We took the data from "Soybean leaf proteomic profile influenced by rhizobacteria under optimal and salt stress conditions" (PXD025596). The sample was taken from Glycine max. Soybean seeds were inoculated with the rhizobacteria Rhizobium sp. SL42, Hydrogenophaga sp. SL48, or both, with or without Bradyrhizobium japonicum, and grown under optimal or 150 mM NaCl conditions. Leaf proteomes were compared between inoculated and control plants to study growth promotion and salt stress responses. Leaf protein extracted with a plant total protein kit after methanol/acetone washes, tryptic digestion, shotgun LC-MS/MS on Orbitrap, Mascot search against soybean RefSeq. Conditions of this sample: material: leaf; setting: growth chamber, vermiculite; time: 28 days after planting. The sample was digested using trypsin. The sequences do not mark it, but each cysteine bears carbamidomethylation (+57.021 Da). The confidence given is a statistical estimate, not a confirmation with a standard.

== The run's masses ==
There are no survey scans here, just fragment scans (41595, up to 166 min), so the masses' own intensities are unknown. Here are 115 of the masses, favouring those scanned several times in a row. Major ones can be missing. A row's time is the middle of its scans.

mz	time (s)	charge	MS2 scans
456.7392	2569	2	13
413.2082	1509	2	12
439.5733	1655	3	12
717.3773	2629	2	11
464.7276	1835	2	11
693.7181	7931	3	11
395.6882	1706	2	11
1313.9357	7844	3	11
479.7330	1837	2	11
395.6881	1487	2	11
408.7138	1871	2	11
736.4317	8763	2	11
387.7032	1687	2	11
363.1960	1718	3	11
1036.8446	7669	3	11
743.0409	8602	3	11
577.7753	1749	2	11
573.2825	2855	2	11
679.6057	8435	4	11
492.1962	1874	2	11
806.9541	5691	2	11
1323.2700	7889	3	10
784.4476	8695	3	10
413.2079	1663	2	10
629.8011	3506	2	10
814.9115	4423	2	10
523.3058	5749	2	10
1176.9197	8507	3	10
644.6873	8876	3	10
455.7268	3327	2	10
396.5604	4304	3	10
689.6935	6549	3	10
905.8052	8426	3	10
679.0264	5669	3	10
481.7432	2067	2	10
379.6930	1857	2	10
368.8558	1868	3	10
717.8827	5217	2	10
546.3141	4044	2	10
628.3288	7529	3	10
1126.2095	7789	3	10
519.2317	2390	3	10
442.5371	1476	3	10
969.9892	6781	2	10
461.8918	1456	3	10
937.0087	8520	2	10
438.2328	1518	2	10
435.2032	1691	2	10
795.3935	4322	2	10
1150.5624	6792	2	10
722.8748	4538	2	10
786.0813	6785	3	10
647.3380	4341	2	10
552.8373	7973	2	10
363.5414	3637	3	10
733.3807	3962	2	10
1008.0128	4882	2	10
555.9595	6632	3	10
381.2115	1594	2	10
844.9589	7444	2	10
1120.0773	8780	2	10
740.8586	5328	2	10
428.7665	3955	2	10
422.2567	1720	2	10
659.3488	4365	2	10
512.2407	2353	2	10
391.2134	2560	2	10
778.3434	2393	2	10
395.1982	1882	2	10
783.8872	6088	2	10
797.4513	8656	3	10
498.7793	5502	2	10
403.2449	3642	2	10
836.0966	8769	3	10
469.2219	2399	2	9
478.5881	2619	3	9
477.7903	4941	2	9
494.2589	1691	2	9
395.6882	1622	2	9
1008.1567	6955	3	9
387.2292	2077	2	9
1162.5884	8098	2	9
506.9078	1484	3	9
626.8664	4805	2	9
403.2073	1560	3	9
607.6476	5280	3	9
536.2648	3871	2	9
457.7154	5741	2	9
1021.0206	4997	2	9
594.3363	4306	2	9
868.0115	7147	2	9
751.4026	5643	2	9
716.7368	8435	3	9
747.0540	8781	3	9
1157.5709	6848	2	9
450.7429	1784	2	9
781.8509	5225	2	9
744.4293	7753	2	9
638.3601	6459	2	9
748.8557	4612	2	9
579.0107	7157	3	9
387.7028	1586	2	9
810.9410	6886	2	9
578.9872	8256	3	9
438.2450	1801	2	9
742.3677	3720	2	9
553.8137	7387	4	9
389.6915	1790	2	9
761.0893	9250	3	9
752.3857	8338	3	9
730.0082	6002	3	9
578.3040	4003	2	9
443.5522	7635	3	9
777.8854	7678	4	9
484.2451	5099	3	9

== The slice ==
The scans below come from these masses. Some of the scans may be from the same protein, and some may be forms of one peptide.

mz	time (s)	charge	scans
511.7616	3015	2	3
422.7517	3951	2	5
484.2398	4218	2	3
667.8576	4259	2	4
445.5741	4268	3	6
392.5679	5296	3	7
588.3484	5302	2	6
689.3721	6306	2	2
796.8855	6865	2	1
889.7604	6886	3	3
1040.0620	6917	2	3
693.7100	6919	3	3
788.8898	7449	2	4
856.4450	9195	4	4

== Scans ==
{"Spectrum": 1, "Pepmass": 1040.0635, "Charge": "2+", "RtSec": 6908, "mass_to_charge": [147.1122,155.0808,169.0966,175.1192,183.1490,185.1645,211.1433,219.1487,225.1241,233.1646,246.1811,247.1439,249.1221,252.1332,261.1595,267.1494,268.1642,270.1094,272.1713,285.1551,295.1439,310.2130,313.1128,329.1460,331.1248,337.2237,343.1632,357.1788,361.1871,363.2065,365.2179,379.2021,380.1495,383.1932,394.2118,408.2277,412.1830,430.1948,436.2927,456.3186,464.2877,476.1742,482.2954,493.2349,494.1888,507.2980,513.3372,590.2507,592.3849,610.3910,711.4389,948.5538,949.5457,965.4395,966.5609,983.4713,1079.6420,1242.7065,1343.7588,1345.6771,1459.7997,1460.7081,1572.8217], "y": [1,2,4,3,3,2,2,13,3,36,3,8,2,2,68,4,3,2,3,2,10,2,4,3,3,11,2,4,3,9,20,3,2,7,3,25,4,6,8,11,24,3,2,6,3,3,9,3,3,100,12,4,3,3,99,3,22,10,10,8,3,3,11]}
Proposed sequence: IFFVNDTYLPSATPGPLVK
Confidence: 99%
Alternative assignments: none close
Interpreted peaks:
mz,ion
610.3910,y(6)
966.5609,y(10)
261.1595,b(2)
233.1646,a(2)
408.2277,b(3)
464.2877,int PGPLV
1079.6420,y(11)
365.2179,int PGPL
219.1487,int FV-CO
711.4389,y(7)
1572.8217,y(15)
456.3186,y(4)
295.1439,int FF
1242.7065,y(12)
1343.7588,y(13)
513.3372,y(5)
247.1439,int FV
430.1948,int VNDT
313.1128,int NDT-H2O
948.5538,y(10)-H2O
267.1494,int FF-CO
357.1788,int PSAT
494.1888,int NDTY
246.1811,y(2)
394.2118,int FFV
329.1460,int VND
507.2980,b(4)
331.1248,int NDT
268.1642,int GPL
183.1490,int LP-CO
361.1871,int FVN
310.2130,int PLV
211.1433,int LP
252.1332,int PGP
155.0808,int PG
147.1122,y(1)

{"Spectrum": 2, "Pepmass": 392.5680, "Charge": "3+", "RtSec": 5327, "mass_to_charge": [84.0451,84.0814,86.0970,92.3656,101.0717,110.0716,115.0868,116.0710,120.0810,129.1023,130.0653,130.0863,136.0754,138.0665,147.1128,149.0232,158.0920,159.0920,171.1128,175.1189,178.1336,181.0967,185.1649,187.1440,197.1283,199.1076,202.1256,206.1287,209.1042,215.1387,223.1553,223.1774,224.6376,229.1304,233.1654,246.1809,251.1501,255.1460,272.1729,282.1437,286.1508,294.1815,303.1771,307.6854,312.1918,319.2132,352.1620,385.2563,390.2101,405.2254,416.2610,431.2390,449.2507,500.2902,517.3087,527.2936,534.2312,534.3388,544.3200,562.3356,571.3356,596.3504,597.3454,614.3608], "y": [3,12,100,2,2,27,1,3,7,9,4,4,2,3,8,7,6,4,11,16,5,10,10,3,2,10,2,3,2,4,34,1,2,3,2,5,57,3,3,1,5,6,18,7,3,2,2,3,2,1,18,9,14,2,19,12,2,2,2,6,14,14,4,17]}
Proposed sequence: HLPTLPTLGAR
Confidence: 99%
Alternative assignments: none close
Interpreted peaks:
mz,ion
86.0970,imm L/I
251.1501,b(2)
223.1553,a(2)
110.0716,imm H
517.3087,y(5)
416.2610,y(4)
303.1771,y(3)
614.3608,y(6)
175.1189,y(1)
596.3504,y(6)-H2O
449.2507,b(4)
171.1128,int LG
181.0967,int PT-H2O
199.1076,int PT
431.2390,b(4)-H2O
307.6854,y(6)++
562.3356,b(5)
294.1815,int LPT-H2O
158.0920,y(1)-NH3
286.1508,y(3)-NH3
215.1387,int TL
312.1918,int LPT
229.1304,y(2)-NH3
187.1440,int TL-CO
544.3200,b(5)-H2O
197.1283,int TL-H2O
534.3388,a(5)

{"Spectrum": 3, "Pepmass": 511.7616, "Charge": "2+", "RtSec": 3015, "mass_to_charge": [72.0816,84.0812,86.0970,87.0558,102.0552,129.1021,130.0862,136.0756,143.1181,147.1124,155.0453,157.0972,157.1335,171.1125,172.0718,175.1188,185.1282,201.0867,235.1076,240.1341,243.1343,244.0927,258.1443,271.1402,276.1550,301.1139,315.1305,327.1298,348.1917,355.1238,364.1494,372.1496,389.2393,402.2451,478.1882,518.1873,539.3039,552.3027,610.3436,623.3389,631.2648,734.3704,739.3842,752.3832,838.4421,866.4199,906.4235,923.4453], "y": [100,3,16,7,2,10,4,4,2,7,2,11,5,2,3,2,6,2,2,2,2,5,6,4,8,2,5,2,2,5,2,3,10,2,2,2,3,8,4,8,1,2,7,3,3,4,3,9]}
Proposed sequence: VGNEAYLEK
Confidence: 99%
Alternative assignments: none close
Interpreted peaks:
mz,ion
72.0816,imm V
86.0970,imm L/I
157.0972,b(2)
129.1021,a(2)
389.2393,y(3)
923.4453,y(8)
276.1550,y(2)
552.3027,y(4)
623.3389,y(5)
147.1124,y(1)
87.0558,imm N
258.1443,y(2)-H2O
244.0927,int NE
315.1305,int NEA
136.0756,imm Y
130.0862,y(1)-NH3
271.1402,b(3)
866.4199,y(7)
752.3832,y(6)
906.4235,y(8)-NH3
84.0812,imm K-NH3
172.0718,int GN
372.1496,int GNEA
243.1343,int LE
301.1139,int GNE
734.3704,y(6)-H2O
364.1494,int EAY
235.1076,int AY
348.1917,int AYL
102.0552,imm E
201.0867,int EA

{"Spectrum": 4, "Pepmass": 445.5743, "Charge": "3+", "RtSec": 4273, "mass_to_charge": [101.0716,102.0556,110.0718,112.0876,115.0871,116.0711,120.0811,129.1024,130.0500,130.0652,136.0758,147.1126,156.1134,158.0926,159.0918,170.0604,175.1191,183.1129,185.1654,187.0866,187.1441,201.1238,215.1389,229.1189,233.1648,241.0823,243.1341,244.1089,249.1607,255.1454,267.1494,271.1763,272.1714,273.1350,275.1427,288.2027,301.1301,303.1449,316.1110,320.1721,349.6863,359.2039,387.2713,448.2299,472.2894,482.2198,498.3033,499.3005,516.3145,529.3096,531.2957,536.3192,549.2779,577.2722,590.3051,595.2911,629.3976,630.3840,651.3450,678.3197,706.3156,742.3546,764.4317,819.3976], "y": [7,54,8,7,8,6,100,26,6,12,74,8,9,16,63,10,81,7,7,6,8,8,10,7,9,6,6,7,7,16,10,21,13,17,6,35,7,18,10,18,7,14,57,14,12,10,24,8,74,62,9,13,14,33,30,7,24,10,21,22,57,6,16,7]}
Proposed sequence: YRQEELEVLR
Confidence: 99%
Alternative assignments: none close
Interpreted peaks:
mz,ion
175.1191,y(1)
136.0758,imm Y
516.3145,y(4)
387.2713,y(3)
706.3156,b(5)
102.0556,imm E
288.2027,y(2)
577.2722,b(4)
498.3033,y(4)-H2O
629.3976,y(5)
678.3197,a(5)
271.1763,y(2)-NH3
320.1721,b(2)
303.1449,b(2)-NH3
158.0926,y(1)-NH3
549.2779,a(4)
448.2299,b(3)
215.1389,int EL-CO
201.1238,int EV-CO
819.3976,b(6)
229.1189,int EV
112.0876,imm R-NH3
101.0716,imm Q
243.1341,int EL

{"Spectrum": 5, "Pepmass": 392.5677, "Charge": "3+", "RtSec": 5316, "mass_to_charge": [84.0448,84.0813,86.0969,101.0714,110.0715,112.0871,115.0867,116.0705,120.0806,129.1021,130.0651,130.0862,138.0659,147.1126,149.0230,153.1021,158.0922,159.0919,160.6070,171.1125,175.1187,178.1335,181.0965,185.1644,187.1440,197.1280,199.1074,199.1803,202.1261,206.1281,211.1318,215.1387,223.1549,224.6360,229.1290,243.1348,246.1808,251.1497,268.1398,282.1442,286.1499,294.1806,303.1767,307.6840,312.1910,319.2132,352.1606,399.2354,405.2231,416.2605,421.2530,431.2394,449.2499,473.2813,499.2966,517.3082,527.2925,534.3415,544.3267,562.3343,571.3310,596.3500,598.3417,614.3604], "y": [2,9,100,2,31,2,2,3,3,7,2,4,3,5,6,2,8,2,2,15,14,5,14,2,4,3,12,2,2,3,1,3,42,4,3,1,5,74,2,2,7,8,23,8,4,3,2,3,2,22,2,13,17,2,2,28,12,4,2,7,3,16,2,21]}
The same precursor as scan 2 and at about the same time. Shared peaks include that scan's b(4), b(5), y(1), y(3), y(4), y(5), y(6) and y(6)++.
Proposed sequence: HLPTLPTLGAR
Confidence: 99%
Alternative assignments: none close
Interpreted peaks:
mz,ion
86.0969,imm L/I
251.1497,b(2)
223.1549,a(2)
110.0715,imm H
517.3082,y(5)
303.1767,y(3)
416.2605,y(4)
614.3604,y(6)
449.2499,b(4)
596.3500,y(6)-H2O
171.1125,int LG
181.0965,int PT-H2O
175.1187,y(1)
431.2394,b(4)-H2O
199.1074,int PT
158.0922,y(1)-NH3
307.6840,y(6)++
294.1806,int LPT-H2O
562.3343,b(5)
286.1499,y(3)-NH3
312.1910,int LPT
187.1440,int TL-CO
534.3415,a(5)
197.1280,int TL-H2O
399.2354,y(4)-NH3
229.1290,y(2)-NH3
215.1387,int TL
544.3267,b(5)-H2O
112.0871,imm R-NH3
499.2966,y(5)-H2O
421.2530,a(4)

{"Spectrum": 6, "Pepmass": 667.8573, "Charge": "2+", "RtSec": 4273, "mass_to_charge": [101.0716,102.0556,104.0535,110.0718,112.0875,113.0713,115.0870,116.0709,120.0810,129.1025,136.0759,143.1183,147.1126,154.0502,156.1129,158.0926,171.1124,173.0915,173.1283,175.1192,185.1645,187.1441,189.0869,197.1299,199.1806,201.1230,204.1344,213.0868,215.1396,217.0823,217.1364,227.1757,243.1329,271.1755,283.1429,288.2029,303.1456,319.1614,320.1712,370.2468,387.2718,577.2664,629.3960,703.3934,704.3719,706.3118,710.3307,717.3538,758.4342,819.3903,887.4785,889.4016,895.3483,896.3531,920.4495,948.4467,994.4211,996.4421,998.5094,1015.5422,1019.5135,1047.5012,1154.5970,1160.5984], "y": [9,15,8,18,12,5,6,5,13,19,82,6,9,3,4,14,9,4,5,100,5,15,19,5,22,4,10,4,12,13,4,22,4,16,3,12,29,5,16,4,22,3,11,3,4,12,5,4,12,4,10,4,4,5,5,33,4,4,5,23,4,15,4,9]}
The same neutral mass as scan 4, in a different charge state and at about the same time. The peaks in common include scan 4's b(2), b(4), b(5), b(6), y(1), y(2), y(3) and y(5).
Proposed sequence: YRQEELEVLR
Confidence: 99%
Alternative assignments: none close
Interpreted peaks:
mz,ion
175.1192,y(1)
136.0759,imm Y
948.4467,b(7)
303.1456,b(2)-NH3
1015.5422,y(8)
387.2718,y(3)
320.1712,b(2)
271.1755,y(2)-NH3
1047.5012,b(8)
102.0556,imm E
158.0926,y(1)-NH3
288.2029,y(2)
706.3118,b(5)
758.4342,y(6)
112.0875,imm R-NH3
215.1396,int EL-CO
629.3960,y(5)
887.4785,y(7)
1160.5984,b(9)
101.0716,imm Q
998.5094,y(8)-NH3
920.4495,a(7)
243.1329,int EL
1019.5135,a(8)
819.3903,b(6)
1154.5970,y(9)-NH3
370.2468,y(3)-NH3
577.2664,b(4)

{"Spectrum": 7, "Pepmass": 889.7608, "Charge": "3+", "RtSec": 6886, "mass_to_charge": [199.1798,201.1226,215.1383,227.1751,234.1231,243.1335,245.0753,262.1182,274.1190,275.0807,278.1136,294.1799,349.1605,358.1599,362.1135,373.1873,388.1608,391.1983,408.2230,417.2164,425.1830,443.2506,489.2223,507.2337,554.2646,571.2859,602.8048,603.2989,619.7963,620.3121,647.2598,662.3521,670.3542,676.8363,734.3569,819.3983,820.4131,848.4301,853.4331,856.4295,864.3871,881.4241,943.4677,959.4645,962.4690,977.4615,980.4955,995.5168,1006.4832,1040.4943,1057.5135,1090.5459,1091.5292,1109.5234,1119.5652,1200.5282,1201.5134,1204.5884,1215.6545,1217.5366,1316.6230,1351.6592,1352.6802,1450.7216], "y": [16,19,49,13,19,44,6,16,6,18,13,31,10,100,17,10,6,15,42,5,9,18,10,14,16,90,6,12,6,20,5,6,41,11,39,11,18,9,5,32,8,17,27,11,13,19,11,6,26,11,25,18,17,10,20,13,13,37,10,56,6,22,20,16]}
Proposed sequence: LEDIPNHGTINFVCNSWVYNFK
Confidence: 99%
Alternative assignments: none close
Interpreted peaks:
mz,ion
358.1599,b(3)
571.2859,y(4)
1217.5366,y(9)
215.1383,a(2)
243.1335,b(2)
408.2230,y(3)
670.3542,y(5)
1204.5884,b(11)
856.4295,y(6)
294.1799,y(2)
943.4677,y(7)
1057.5135,y(8)
1351.6592,b(12)
620.3121,int PNHGTI
977.4615,b(9)
234.1231,int NF-CO
1090.5459,b(10)
275.0807,int CN
362.1135,int CNS
262.1182,int NF
554.2646,y(4)-NH3
1450.7216,b(13)
391.1983,y(3)-NH3
1200.5282,y(9)-NH3
278.1136,int YN
959.4645,b(9)-H2O
819.3983,b(7)
1040.4943,y(8)-NH3
349.1605,int PNH
373.1873,int SWV
425.1830,int YNF
274.1190,int SW
388.1608,int NSW
602.8048,b(11)++
245.0753,int ED
1316.6230,y(10)

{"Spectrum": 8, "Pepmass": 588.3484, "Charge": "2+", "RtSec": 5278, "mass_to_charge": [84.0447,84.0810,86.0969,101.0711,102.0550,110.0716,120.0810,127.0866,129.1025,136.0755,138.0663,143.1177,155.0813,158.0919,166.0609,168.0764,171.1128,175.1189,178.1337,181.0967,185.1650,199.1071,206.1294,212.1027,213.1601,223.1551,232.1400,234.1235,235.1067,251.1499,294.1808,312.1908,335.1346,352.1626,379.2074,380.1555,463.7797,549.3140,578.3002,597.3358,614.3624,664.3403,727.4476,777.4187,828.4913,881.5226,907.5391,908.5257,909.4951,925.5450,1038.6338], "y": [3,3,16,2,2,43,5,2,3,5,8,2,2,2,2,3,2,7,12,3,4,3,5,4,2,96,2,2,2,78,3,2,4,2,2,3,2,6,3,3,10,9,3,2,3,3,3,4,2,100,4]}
The same neutral mass as scan 2, in a different charge state. Shared peaks include scan 2's b(2), y(1) and y(6).
Proposed sequence: HLPTLPTLGAR
Confidence: 99%
Alternative assignments: none close
Interpreted peaks:
mz,ion
925.5450,y(9)
223.1551,a(2)
251.1499,b(2)
110.0716,imm H
86.0969,imm L/I
614.3624,y(6)
175.1189,y(1)
908.5257,y(9)-NH3
1038.6338,y(10)
727.4476,y(7)
828.4913,y(8)
199.1071,int PT
181.0967,int PT-H2O
907.5391,y(9)-H2O
294.1808,int LPT-H2O
597.3358,y(6)-NH3
171.1128,int LG
312.1908,int LPT
143.1177,int LG-CO
158.0919,y(1)-NH3

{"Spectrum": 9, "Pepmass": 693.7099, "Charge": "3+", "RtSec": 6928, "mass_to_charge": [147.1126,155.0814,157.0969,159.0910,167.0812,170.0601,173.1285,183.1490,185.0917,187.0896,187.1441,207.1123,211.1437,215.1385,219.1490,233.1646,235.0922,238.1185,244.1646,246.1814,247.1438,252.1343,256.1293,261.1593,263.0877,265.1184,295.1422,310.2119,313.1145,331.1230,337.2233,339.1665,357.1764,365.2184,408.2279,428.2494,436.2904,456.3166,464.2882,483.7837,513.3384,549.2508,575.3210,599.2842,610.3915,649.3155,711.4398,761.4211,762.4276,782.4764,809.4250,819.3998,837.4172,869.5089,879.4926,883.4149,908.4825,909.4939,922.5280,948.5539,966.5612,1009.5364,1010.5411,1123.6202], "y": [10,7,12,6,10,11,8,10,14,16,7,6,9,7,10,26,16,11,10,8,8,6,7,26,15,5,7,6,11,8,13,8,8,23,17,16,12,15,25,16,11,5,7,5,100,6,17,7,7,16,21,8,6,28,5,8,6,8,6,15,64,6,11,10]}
The same neutral mass as scan 1, at another charge and at about the same time. Recurring here: scan 1's b(3), y(1), y(2), y(4), y(5), y(6), y(7) and y(10).
Proposed sequence: IFFVNDTYLPSATPGPLVK
Confidence: 99%
Alternative assignments: none close
Interpreted peaks:
mz,ion
610.3915,y(6)
966.5612,y(10)
869.5089,y(9)
261.1593,b(2)
233.1646,a(2)
464.2882,int PGPLV
365.2184,int PGPL
408.2279,b(3)
711.4398,y(7)
782.4764,y(8)
483.7837,y(10)++
456.3166,y(4)
948.5539,y(10)-H2O
185.0917,int PS
157.0969,int PS-CO
313.1145,int NDT-H2O
513.3384,y(5)
238.1185,int PSA-H2O
167.0812,int PS-H2O
183.1490,int LP-CO
219.1490,int FV-CO
147.1126,y(1)
211.1437,int LP
819.3998,b(7)-H2O
357.1764,int PSAT
331.1230,int NDT
247.1438,int FV
246.1814,y(2)
256.1293,int PSA
155.0814,int PG
295.1422,int FF
837.4172,b(7)
252.1343,int PGP
310.2119,int PLV
265.1184,int TY
Another precursor seems to contribute: MMLTFSVFPSPK, 2+, precursor 692.85. Ions: y(2) 244.1646, b(2) 263.0877, y(4) 428.2494, y(5) 575.3210, y(7) 761.4211, y(8) 908.4825, y(9) 1009.5364

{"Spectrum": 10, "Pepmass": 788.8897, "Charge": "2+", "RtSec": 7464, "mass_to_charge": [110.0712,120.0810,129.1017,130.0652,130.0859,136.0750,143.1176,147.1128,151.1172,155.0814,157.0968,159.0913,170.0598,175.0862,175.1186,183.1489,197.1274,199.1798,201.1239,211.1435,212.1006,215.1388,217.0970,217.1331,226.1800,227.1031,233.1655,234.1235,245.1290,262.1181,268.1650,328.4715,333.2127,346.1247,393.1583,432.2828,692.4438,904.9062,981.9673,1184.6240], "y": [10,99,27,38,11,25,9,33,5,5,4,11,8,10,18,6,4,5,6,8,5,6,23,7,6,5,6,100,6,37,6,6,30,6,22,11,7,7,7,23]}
Proposed sequence: NFMTDEFFLVSVK
Confidence: 99%
Alternative assignments: none close
Interpreted peaks:
mz,ion
234.1235,a(2)
120.0810,imm F
262.1181,b(2)
147.1128,y(1)
333.2127,y(3)
129.1017,y(1)-H2O
1184.6240,y(10)
393.1583,b(3)
130.0859,y(1)-NH3
432.2828,y(4)
692.4438,y(6)
346.1247,int TDE

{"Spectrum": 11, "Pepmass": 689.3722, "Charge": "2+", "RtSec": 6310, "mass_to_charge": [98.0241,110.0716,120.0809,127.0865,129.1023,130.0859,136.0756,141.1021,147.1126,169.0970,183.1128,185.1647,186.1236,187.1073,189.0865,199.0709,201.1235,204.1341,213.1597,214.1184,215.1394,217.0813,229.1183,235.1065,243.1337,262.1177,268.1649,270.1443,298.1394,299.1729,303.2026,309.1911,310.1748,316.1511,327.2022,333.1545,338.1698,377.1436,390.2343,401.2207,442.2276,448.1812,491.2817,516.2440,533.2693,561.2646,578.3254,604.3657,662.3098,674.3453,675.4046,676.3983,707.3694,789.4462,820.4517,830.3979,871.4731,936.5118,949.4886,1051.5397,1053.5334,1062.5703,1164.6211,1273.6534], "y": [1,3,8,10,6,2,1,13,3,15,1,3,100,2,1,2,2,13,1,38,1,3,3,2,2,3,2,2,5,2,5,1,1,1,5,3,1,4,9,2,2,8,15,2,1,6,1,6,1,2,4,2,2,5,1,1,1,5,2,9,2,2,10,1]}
Proposed sequence: NVLDFNAITSVGK
Confidence: 99%
Alternative assignments: none close
Interpreted peaks:
mz,ion
186.1236,a(2)
214.1184,b(2)
491.2817,y(5)
204.1341,y(2)
1164.6211,y(11)
390.2343,y(4)
1051.5397,y(10)
448.1812,int DFNA
120.0809,imm F
604.3657,y(6)
129.1023,y(1)-H2O
789.4462,y(8)
936.5118,y(9)
327.2022,b(3)
303.2026,y(3)
675.4046,y(7)
377.1436,int DFN
333.1545,int FNA
229.1183,int LD
262.1177,int FN
147.1126,y(1)
185.1647,int VL-CO
130.0859,y(1)-NH3
299.1729,int NAI
201.1235,int LD-CO
442.2276,b(4)
187.1073,y(2)-NH3
309.1911,b(3)-H2O
189.0865,int TS
213.1597,int VL
215.1394,int IT
310.1748,b(3)-NH3

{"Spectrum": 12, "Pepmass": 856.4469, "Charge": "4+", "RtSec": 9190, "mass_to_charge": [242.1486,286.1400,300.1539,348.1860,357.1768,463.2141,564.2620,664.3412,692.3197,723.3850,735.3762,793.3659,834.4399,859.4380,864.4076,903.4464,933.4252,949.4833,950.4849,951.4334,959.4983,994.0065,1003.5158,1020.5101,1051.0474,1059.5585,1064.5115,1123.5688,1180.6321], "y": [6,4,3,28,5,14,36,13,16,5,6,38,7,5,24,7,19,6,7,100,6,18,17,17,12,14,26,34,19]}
Proposed sequence: GLDALGHAVDALTAFAGHSISLQLISATQTDGSGK
Confidence: 99%
Alternative assignments: none close
Interpreted peaks:
mz,ion
951.4334,y(10)
793.3659,y(8)
564.2620,y(6)
1123.5688,b(23)++
348.1860,y(4)
1064.5115,y(11)
864.4076,y(9)
933.4252,y(10)-H2O
994.0065,b(21)-H2O++
1020.5101,b(11)
692.3197,y(7)
1059.5585,b(22)++
463.2141,y(5)
664.3412,b(7)
1051.0474,y(21)-NH3++
834.4399,b(9)
950.4849,y(19)++
949.4833,b(10)
242.1486,int LQ
735.3762,b(8)
959.4983,b(20)++
357.1768,b(4)
859.4380,b(18)++
286.1400,b(3)
300.1539,int LDA

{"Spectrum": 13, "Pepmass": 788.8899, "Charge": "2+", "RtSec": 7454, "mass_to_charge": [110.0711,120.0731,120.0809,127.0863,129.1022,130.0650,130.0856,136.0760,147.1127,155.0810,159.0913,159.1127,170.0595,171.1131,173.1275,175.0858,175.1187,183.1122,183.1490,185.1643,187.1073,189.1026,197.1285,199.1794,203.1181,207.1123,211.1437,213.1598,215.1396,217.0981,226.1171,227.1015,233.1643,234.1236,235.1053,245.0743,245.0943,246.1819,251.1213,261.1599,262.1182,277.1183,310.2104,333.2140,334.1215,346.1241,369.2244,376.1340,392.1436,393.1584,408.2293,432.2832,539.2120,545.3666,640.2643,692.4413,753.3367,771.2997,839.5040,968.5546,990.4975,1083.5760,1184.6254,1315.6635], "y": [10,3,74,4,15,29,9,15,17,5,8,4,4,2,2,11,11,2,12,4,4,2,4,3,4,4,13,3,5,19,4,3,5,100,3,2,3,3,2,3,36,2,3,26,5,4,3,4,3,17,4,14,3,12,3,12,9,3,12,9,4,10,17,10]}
Same precursor as scan 10 and at about the same time. The peaks in common include scan 10's b(2), b(3), y(1), y(3), y(4), y(6) and y(10).
Proposed sequence: NFMTDEFFLVSVK
Confidence: 99%
Alternative assignments: none close
Interpreted peaks:
mz,ion
234.1236,a(2)
120.0809,imm F
262.1182,b(2)
333.2140,y(3)
393.1584,b(3)
1184.6254,y(10)
147.1127,y(1)
129.1022,y(1)-H2O
432.2832,y(4)
839.5040,y(7)
692.4413,y(6)
545.3666,y(5)
1315.6635,y(11)
1083.5760,y(9)
968.5546,y(8)
130.0856,y(1)-NH3
233.1643,int FL-CO
408.2293,int FFL
159.1127,int VS-CO
346.1241,int TDE
185.1643,int LV-CO
187.1073,int VS
376.1340,b(3)-NH3
392.1436,int DEF
539.2120,int DEFF
213.1598,int LV
245.0943,b(2)-NH3
261.1599,int FL
246.1819,y(2)
277.1183,int EF

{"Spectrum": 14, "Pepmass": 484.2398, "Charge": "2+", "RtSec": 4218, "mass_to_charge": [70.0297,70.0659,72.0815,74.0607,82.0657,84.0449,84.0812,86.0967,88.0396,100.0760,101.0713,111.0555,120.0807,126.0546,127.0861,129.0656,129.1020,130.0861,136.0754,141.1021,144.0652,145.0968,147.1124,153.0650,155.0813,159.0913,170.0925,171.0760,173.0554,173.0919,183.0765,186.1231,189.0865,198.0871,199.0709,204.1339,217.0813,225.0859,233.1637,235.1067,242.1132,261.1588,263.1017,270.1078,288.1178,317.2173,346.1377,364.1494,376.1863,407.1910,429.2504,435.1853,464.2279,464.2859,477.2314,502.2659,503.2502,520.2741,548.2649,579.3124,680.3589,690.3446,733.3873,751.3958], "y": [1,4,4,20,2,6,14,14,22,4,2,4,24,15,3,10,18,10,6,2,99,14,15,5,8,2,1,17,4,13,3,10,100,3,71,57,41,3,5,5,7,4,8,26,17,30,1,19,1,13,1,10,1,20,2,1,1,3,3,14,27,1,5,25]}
Proposed sequence: DTATDFLGK
Confidence: 99%
Alternative assignments: none close
Interpreted peaks:
mz,ion
189.0865,a(2)
199.0709,b(2)-H2O
204.1339,y(2)
217.0813,b(2)
317.2173,y(3)
680.3589,y(6)
270.1078,b(3)-H2O
751.3958,y(7)
120.0807,imm F
88.0396,a(1)
74.0607,imm T
464.2859,y(4)
364.1494,int TDF
129.1020,y(1)-H2O
288.1178,b(3)
147.1124,y(1)
579.3124,y(5)
86.0967,imm L/I
84.0812,imm K-NH3
145.0968,int TA-CO
173.0919,int TA
186.1231,y(2)-H2O
435.1853,int ATDF
130.0861,y(1)-NH3
263.1017,int DF
155.0813,int TA-H2O
233.1637,int FL-CO
235.1067,int DF-CO
733.3873,y(7)-H2O
261.1588,int FL
477.2314,int TDFL
346.1377,int TDF-H2O
376.1863,int DFL

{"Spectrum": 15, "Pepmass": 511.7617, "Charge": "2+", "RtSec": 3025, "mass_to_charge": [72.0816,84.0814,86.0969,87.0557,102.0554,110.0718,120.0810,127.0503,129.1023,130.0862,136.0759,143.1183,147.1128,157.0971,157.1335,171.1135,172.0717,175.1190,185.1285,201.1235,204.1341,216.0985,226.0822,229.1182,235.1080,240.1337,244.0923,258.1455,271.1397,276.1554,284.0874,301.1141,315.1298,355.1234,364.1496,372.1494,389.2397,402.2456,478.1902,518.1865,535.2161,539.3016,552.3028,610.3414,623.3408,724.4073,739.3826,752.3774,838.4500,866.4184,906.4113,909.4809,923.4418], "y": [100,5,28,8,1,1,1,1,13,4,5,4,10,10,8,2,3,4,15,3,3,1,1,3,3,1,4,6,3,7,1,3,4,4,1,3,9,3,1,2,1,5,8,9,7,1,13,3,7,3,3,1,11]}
Same precursor as scan 3 and at about the same time. The peaks in common include scan 3's y(1), y(2), y(3), y(4), y(5), y(6), y(7) and y(8).
Proposed sequence: VGNEAYLEK
Confidence: 99%
Alternative assignments: none close
Interpreted peaks:
mz,ion
72.0816,imm V
86.0969,imm L/I
129.1023,a(2)
923.4418,y(8)
157.0971,b(2)
147.1128,y(1)
389.2397,y(3)
552.3028,y(4)
87.0557,imm N
623.3408,y(5)
276.1554,y(2)
258.1455,y(2)-H2O
136.0759,imm Y
84.0814,imm K-NH3
315.1298,int NEA
130.0862,y(1)-NH3
244.0923,int NE
301.1141,int GNE
752.3774,y(6)
906.4113,y(8)-NH3
372.1494,int GNEA
866.4184,y(7)
271.1397,b(3)
172.0717,int GN
235.1080,int AY
102.0554,imm E
478.1902,int NEAY
216.0985,int NE-CO
364.1496,int EAY
226.0822,int NE-H2O

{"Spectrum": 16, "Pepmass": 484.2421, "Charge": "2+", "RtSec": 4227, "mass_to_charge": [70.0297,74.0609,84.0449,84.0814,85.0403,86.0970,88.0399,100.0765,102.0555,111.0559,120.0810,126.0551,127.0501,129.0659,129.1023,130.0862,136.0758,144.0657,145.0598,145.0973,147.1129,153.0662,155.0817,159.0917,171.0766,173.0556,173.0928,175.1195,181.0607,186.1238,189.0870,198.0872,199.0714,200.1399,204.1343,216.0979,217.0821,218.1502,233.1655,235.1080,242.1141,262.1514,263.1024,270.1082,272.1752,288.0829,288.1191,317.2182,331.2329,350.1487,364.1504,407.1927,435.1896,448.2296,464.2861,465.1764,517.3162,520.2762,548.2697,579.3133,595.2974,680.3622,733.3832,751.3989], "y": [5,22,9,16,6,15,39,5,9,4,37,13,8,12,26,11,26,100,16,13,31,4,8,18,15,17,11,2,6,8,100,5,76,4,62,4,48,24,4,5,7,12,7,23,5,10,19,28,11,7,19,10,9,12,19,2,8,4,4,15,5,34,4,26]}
The same precursor as scan 14 and at about the same time. Recurring here: that scan's b(3), y(1), y(2), y(3), y(4), y(5), y(6) and y(7).
Proposed sequence: DTATDFLGK
Confidence: 99%
Alternative assignments: none close
Interpreted peaks:
mz,ion
189.0870,a(2)
199.0714,b(2)-H2O
204.1343,y(2)
217.0821,b(2)
88.0399,a(1)
120.0810,imm F
680.3622,y(6)
147.1129,y(1)
317.2182,y(3)
751.3989,y(7)
129.1023,y(1)-H2O
270.1082,b(3)-H2O
74.0609,imm T
464.2861,y(4)
288.1191,b(3)
364.1504,int TDF
84.0814,imm K-NH3
579.3133,y(5)
86.0970,imm L/I
145.0973,int TA-CO
173.0928,int TA
130.0862,y(1)-NH3
435.1896,int ATDF
186.1238,y(2)-H2O
155.0817,int TA-H2O
263.1024,int DF
235.1080,int DF-CO
733.3832,y(7)-H2O

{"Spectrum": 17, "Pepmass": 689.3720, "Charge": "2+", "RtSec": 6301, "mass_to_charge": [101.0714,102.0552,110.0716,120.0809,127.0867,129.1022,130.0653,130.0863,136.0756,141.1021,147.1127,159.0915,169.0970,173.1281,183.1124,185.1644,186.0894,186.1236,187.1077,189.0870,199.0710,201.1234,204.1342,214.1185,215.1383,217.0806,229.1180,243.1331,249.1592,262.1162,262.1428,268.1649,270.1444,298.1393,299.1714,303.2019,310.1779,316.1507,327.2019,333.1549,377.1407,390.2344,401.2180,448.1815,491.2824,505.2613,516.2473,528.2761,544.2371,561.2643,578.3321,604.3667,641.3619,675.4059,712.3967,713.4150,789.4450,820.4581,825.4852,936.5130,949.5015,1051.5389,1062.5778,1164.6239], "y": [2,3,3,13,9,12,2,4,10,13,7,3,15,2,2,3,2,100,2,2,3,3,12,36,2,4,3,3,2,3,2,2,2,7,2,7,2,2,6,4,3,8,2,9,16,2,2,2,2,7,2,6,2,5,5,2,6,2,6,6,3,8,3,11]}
The same precursor as scan 11 and at about the same time. Recurring here: scan 11's y(4), y(5), y(6), y(7), y(8), y(9), y(10) and y(11).
Proposed sequence: NVLDFNAITSVGK
Confidence: 99%
Alternative assignments: none close
Interpreted peaks:
mz,ion
186.1236,a(2)
214.1185,b(2)
491.2824,y(5)
120.0809,imm F
204.1342,y(2)
129.1022,y(1)-H2O
1164.6239,y(11)
448.1815,int DFNA
1051.5389,y(10)
390.2344,y(4)
303.2019,y(3)
147.1127,y(1)
604.3667,y(6)
327.2019,b(3)
936.5130,y(9)
789.4450,y(8)
675.4059,y(7)
130.0863,y(1)-NH3
333.1549,int FNA
229.1180,int LD
201.1234,int LD-CO
262.1162,int FN
189.0870,int TS
215.1383,int IT
299.1714,int NAI
187.1077,y(2)-NH3
310.1779,b(3)-NH3

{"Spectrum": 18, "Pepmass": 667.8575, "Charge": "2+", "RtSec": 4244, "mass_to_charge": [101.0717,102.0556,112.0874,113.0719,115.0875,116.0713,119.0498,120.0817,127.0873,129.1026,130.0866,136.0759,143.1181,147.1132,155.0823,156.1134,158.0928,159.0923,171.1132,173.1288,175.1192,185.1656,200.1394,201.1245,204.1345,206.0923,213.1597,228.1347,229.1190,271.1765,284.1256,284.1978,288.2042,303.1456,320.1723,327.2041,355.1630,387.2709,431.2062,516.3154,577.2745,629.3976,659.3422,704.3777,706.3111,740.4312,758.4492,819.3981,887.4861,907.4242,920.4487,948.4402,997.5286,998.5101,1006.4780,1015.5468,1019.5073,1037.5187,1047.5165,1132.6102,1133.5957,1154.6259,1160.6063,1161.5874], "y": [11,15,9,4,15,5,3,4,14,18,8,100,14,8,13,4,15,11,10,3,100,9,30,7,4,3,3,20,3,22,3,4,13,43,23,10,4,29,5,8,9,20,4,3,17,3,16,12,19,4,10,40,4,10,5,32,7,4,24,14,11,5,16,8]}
Same precursor as scan 6 and at about the same time. Shared peaks include that scan's b(9), y(1), y(2), y(3), y(5), y(6), y(7) and y(8).
Proposed sequence: YRQEELEVLR
Confidence: 99%
Alternative assignments: none close
Interpreted peaks:
mz,ion
136.0759,imm Y
175.1192,y(1)
303.1456,b(2)-NH3
948.4402,b(7)
1015.5468,y(8)
387.2709,y(3)
1047.5165,b(8)
320.1723,b(2)
271.1765,y(2)-NH3
629.3976,y(5)
887.4861,y(7)
706.3111,b(5)
758.4492,y(6)
1160.6063,b(9)
102.0556,imm E
158.0928,y(1)-NH3
1132.6102,a(9)
288.2042,y(2)
819.3981,b(6)
101.0717,imm Q
998.5101,y(8)-NH3
920.4487,a(7)
577.2745,b(4)
112.0874,imm R-NH3
185.1656,int VL-CO
516.3154,y(4)
201.1245,int EV-CO
1154.6259,y(9)-NH3
431.2062,b(3)-NH3
997.5286,y(8)-H2O
659.3422,prec-NH3++
229.1190,int EV
740.4312,y(6)-H2O
213.1597,int VL

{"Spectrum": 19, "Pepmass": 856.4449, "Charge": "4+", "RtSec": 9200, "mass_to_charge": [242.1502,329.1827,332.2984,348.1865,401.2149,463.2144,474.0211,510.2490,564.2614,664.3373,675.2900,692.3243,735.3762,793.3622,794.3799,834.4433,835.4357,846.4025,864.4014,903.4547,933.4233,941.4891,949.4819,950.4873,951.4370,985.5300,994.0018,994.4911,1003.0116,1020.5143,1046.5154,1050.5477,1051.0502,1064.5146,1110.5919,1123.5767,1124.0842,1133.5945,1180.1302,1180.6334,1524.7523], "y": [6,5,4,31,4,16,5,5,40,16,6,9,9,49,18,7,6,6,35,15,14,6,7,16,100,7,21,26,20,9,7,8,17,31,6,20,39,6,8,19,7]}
Same precursor as scan 12 and at about the same time. Recurring here: that scan's y(5), y(6), y(7), y(8), y(9), y(10), y(11) and y(19)++.
Proposed sequence: GLDALGHAVDALTAFAGHSISLQLISATQTDGSGK
Confidence: 99%
Alternative assignments: none close
Interpreted peaks:
mz,ion
951.4370,y(10)
793.3622,y(8)
564.2614,y(6)
1124.0842,b(23)++ 13C
864.4014,y(9)
348.1865,y(4)
1064.5146,y(11)
994.0018,b(21)-H2O++
1003.0116,b(21)++
1123.5767,b(23)++
1180.6334,b(24)++ 13C
1051.0502,b(22)-H2O++ 13C
463.2144,y(5)
950.4873,y(19)++
664.3373,b(7)
933.4233,y(10)-H2O
1020.5143,b(11)
692.3243,y(7)
735.3762,b(8)
1050.5477,b(22)-H2O++
1180.1302,b(24)++
834.4433,b(9)
949.4819,b(10)
1046.5154,y(11)-H2O
1133.5945,b(12)
941.4891,y(19)-H2O++
242.1502,int LQ
675.2900,y(7)-NH3
846.4025,y(9)-H2O
329.1827,int SLQ

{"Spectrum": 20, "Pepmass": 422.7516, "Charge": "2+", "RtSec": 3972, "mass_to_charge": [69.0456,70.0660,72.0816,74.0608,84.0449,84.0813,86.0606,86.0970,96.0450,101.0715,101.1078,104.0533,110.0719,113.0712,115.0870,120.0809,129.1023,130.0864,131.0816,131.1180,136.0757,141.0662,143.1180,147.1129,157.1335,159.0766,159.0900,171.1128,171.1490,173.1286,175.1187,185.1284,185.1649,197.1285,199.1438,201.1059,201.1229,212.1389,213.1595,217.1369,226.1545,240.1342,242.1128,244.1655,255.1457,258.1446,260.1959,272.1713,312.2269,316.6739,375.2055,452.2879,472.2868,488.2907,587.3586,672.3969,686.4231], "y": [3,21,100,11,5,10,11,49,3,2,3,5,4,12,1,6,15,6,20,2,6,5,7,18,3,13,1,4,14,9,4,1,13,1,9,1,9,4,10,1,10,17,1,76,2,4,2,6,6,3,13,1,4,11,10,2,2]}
Proposed sequence: GTVVLMPK
Confidence: 99%
Alternative assignments: none close
Interpreted peaks:
mz,ion
72.0816,imm V
244.1655,y(2)
86.0970,imm L/I
70.0660,imm P
131.0816,a(2)
147.1129,y(1)
240.1342,b(3)-H2O
129.1023,y(1)-H2O
171.1490,int VV-CO
159.0766,b(2)
375.2055,y(3)
185.1649,int VL-CO
74.0608,imm T
488.2907,y(4)
587.3586,y(5)
84.0813,imm K-NH3
226.1545,y(2)-H2O
213.1595,int VL
199.1438,int VV
173.1286,int TV-CO
201.1229,int TV
312.2269,int VVL
130.0864,y(1)-NH3
141.0662,b(2)-H2O
104.0533,imm M
258.1446,b(3)
101.1078,imm K
686.4231,y(6)
452.2879,b(5)-H2O

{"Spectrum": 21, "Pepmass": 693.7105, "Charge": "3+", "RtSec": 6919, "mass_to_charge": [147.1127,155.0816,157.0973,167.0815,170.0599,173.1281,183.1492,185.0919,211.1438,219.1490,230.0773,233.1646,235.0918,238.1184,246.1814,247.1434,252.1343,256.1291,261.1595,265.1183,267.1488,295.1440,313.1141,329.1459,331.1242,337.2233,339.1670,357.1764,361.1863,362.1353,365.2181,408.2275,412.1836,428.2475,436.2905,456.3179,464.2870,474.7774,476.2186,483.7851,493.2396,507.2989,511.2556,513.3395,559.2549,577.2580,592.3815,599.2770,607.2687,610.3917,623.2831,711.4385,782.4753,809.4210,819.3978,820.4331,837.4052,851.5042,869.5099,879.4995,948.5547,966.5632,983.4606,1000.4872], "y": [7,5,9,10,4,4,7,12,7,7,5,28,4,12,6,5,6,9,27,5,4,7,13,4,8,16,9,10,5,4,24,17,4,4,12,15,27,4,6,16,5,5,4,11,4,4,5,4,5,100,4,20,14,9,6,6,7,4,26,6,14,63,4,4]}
The same precursor as scan 9 and at about the same time. Recurring here: scan 9's y(4), y(5), y(6), y(7), y(8), y(9), y(10) and y(10)++.
Proposed sequence: IFFVNDTYLPSATPGPLVK
Confidence: 99%
Alternative assignments: none close
Interpreted peaks:
mz,ion
610.3917,y(6)
966.5632,y(10)
233.1646,a(2)
261.1595,b(2)
464.2870,int PGPLV
869.5099,y(9)
365.2181,int PGPL
711.4385,y(7)
408.2275,b(3)
483.7851,y(10)++
456.3179,y(4)
782.4753,y(8)
948.5547,y(10)-H2O
313.1141,int NDT-H2O
185.0919,int PS
238.1184,int PSA-H2O
513.3395,y(5)
357.1764,int PSAT
167.0815,int PS-H2O
256.1291,int PSA
157.0973,int PS-CO
331.1242,int NDT
295.1440,int FF
183.1492,int LP-CO
211.1438,int LP
219.1490,int FV-CO
147.1127,y(1)
819.3978,b(7)-H2O
246.1814,y(2)
252.1343,int PGP
361.1863,int FVN
230.0773,int ND
155.0816,int PG
265.1183,int TY
247.1434,int FV
507.2989,b(4)
329.1459,int VND
267.1488,int FF-CO
474.7774,y(10)-H2O++
851.5042,y(9)-H2O

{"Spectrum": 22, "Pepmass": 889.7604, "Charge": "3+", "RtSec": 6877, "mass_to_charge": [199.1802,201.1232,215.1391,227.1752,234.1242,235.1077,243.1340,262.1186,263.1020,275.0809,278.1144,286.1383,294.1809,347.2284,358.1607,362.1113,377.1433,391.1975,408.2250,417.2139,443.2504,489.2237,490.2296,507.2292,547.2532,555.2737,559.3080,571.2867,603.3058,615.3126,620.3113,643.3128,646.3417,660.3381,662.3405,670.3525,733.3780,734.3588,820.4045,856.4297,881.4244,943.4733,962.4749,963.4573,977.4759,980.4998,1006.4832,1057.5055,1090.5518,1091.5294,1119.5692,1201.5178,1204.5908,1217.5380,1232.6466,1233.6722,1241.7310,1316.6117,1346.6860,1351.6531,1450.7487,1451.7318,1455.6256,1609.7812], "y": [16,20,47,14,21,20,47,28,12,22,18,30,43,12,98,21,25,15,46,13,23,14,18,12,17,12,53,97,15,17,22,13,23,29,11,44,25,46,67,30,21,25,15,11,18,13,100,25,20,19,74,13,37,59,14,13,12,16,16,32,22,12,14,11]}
Same precursor as scan 7 and at about the same time. Recurring here: that scan's y(3), y(4), y(5), y(6), y(7), y(8), y(9) and y(10).
Proposed sequence: LEDIPNHGTINFVCNSWVYNFK
Confidence: 99%
Alternative assignments: none close
Interpreted peaks:
mz,ion
358.1607,b(3)
571.2867,y(4)
1217.5380,y(9)
215.1391,a(2)
243.1340,b(2)
408.2250,y(3)
670.3525,y(5)
294.1809,y(2)
1204.5908,b(11)
1351.6531,b(12)
856.4297,y(6)
262.1186,int NF
943.4733,y(7)
1057.5055,y(8)
275.0809,int CN
620.3113,int PNHGTI
1450.7487,b(13)
234.1242,int NF-CO
362.1113,int CNS
1090.5518,b(10)
278.1144,int YN
977.4759,b(9)
1316.6117,y(10)
391.1975,y(3)-NH3
507.2292,int PNHGT
Another precursor seems to contribute: AVDFNIIWSSSPDSLK, 2+, precursor 889.95. Ions: b(3) 286.1383, y(3) 347.2284, b(5) 547.2532, y(5) 559.3080, y(6) 646.3417, b(6) 660.3381, y(8) 820.4045, y(9) 1006.4832, y(10) 1119.5692, y(11) 1232.6466, y(12) 1346.6860

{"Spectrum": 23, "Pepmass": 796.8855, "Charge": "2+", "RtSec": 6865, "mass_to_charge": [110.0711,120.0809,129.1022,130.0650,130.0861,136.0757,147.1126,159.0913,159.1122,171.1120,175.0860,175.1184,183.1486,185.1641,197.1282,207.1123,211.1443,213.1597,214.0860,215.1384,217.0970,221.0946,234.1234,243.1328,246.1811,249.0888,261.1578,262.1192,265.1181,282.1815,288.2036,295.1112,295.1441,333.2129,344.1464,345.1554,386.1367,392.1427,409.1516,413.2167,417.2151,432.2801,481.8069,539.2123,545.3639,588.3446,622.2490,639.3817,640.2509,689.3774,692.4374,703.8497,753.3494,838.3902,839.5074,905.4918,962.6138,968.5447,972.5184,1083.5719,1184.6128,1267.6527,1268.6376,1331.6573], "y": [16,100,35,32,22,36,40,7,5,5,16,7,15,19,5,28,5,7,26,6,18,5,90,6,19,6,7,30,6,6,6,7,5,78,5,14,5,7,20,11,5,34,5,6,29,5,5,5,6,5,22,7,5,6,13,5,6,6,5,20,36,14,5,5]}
Compared with scan 13, the neutral mass is about 15.99 Da heavier. Shared peaks include scan 13's y(3), y(4), y(5), y(6), y(7), y(8), y(9) and y(10). Moved by the same mass: scan 13's b(3) to 409.1516, y(11) to 1331.6573.
Proposed sequence: NFM[+15.9949]TDEFFLVSVK
Confidence: 99%
Alternative assignments: none close
Interpreted peaks:
mz,ion
120.0809,imm F
234.1234,a(2)
333.2129,y(3)
147.1126,y(1)
1184.6128,y(10)
129.1022,y(1)-H2O
432.2801,y(4)
262.1192,b(2)
545.3639,y(5)
692.4374,y(6)
130.0861,y(1)-NH3
409.1516,b(3)
1083.5719,y(9)
246.1811,y(2)
185.1641,int LV-CO
1267.6527,y(11)-CH4SO
345.1554,b(3)-CH4SO
839.5074,y(7)
213.1597,int LV
392.1427,int DEF
261.1578,int FL
295.1112,int FM[+15.9949]
249.0888,int M[+15.9949]T
539.2123,int DEFF
968.5447,y(8)
1331.6573,y(11)
295.1441,int FF
221.0946,int M[+15.9949]T-CO

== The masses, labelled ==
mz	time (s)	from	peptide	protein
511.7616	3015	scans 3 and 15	VGNEAYLEK	VLXC
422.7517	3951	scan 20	GTVVLMPK	VLXC (or a close relative)
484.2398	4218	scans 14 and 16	DTATDFLGK	VLXC
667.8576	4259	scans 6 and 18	YRQEELEVLR	VLXC
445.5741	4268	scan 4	YRQEELEVLR	VLXC
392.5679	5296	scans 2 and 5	HLPTLPTLGAR	VLXC
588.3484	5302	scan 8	HLPTLPTLGAR	VLXC
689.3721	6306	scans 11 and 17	NVLDFNAITSVGK	VLXC
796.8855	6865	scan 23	NFM[+15.9949]TDEFFLVSVK	VLXC
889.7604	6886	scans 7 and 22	LEDIPNHGTINFVCNSWVYNFK	VLXC
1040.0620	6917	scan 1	IFFVNDTYLPSATPGPLVK	VLXC
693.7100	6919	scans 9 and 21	IFFVNDTYLPSATPGPLVK	VLXC
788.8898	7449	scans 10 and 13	NFMTDEFFLVSVK	VLXC
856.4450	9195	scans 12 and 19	GLDALGHAVDALTAFAGHSISLQLISATQTDGSGK	VLXC

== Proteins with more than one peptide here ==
- Scans 1, 2, 3, 4, 5, 6, 7, 8, 9, 10, 11, 12, 13, 14, 15, 16, 17, 18, 19, 20, 21, 22 and 23: 10 peptides of Lipoxygenase (VLXC, A0A0R0IYE6). These scans cover residues 15-35, 40-83, 86-105, 129-163 and 170-198 of its 859 residues. 1 of the peptides could also come from a close relative.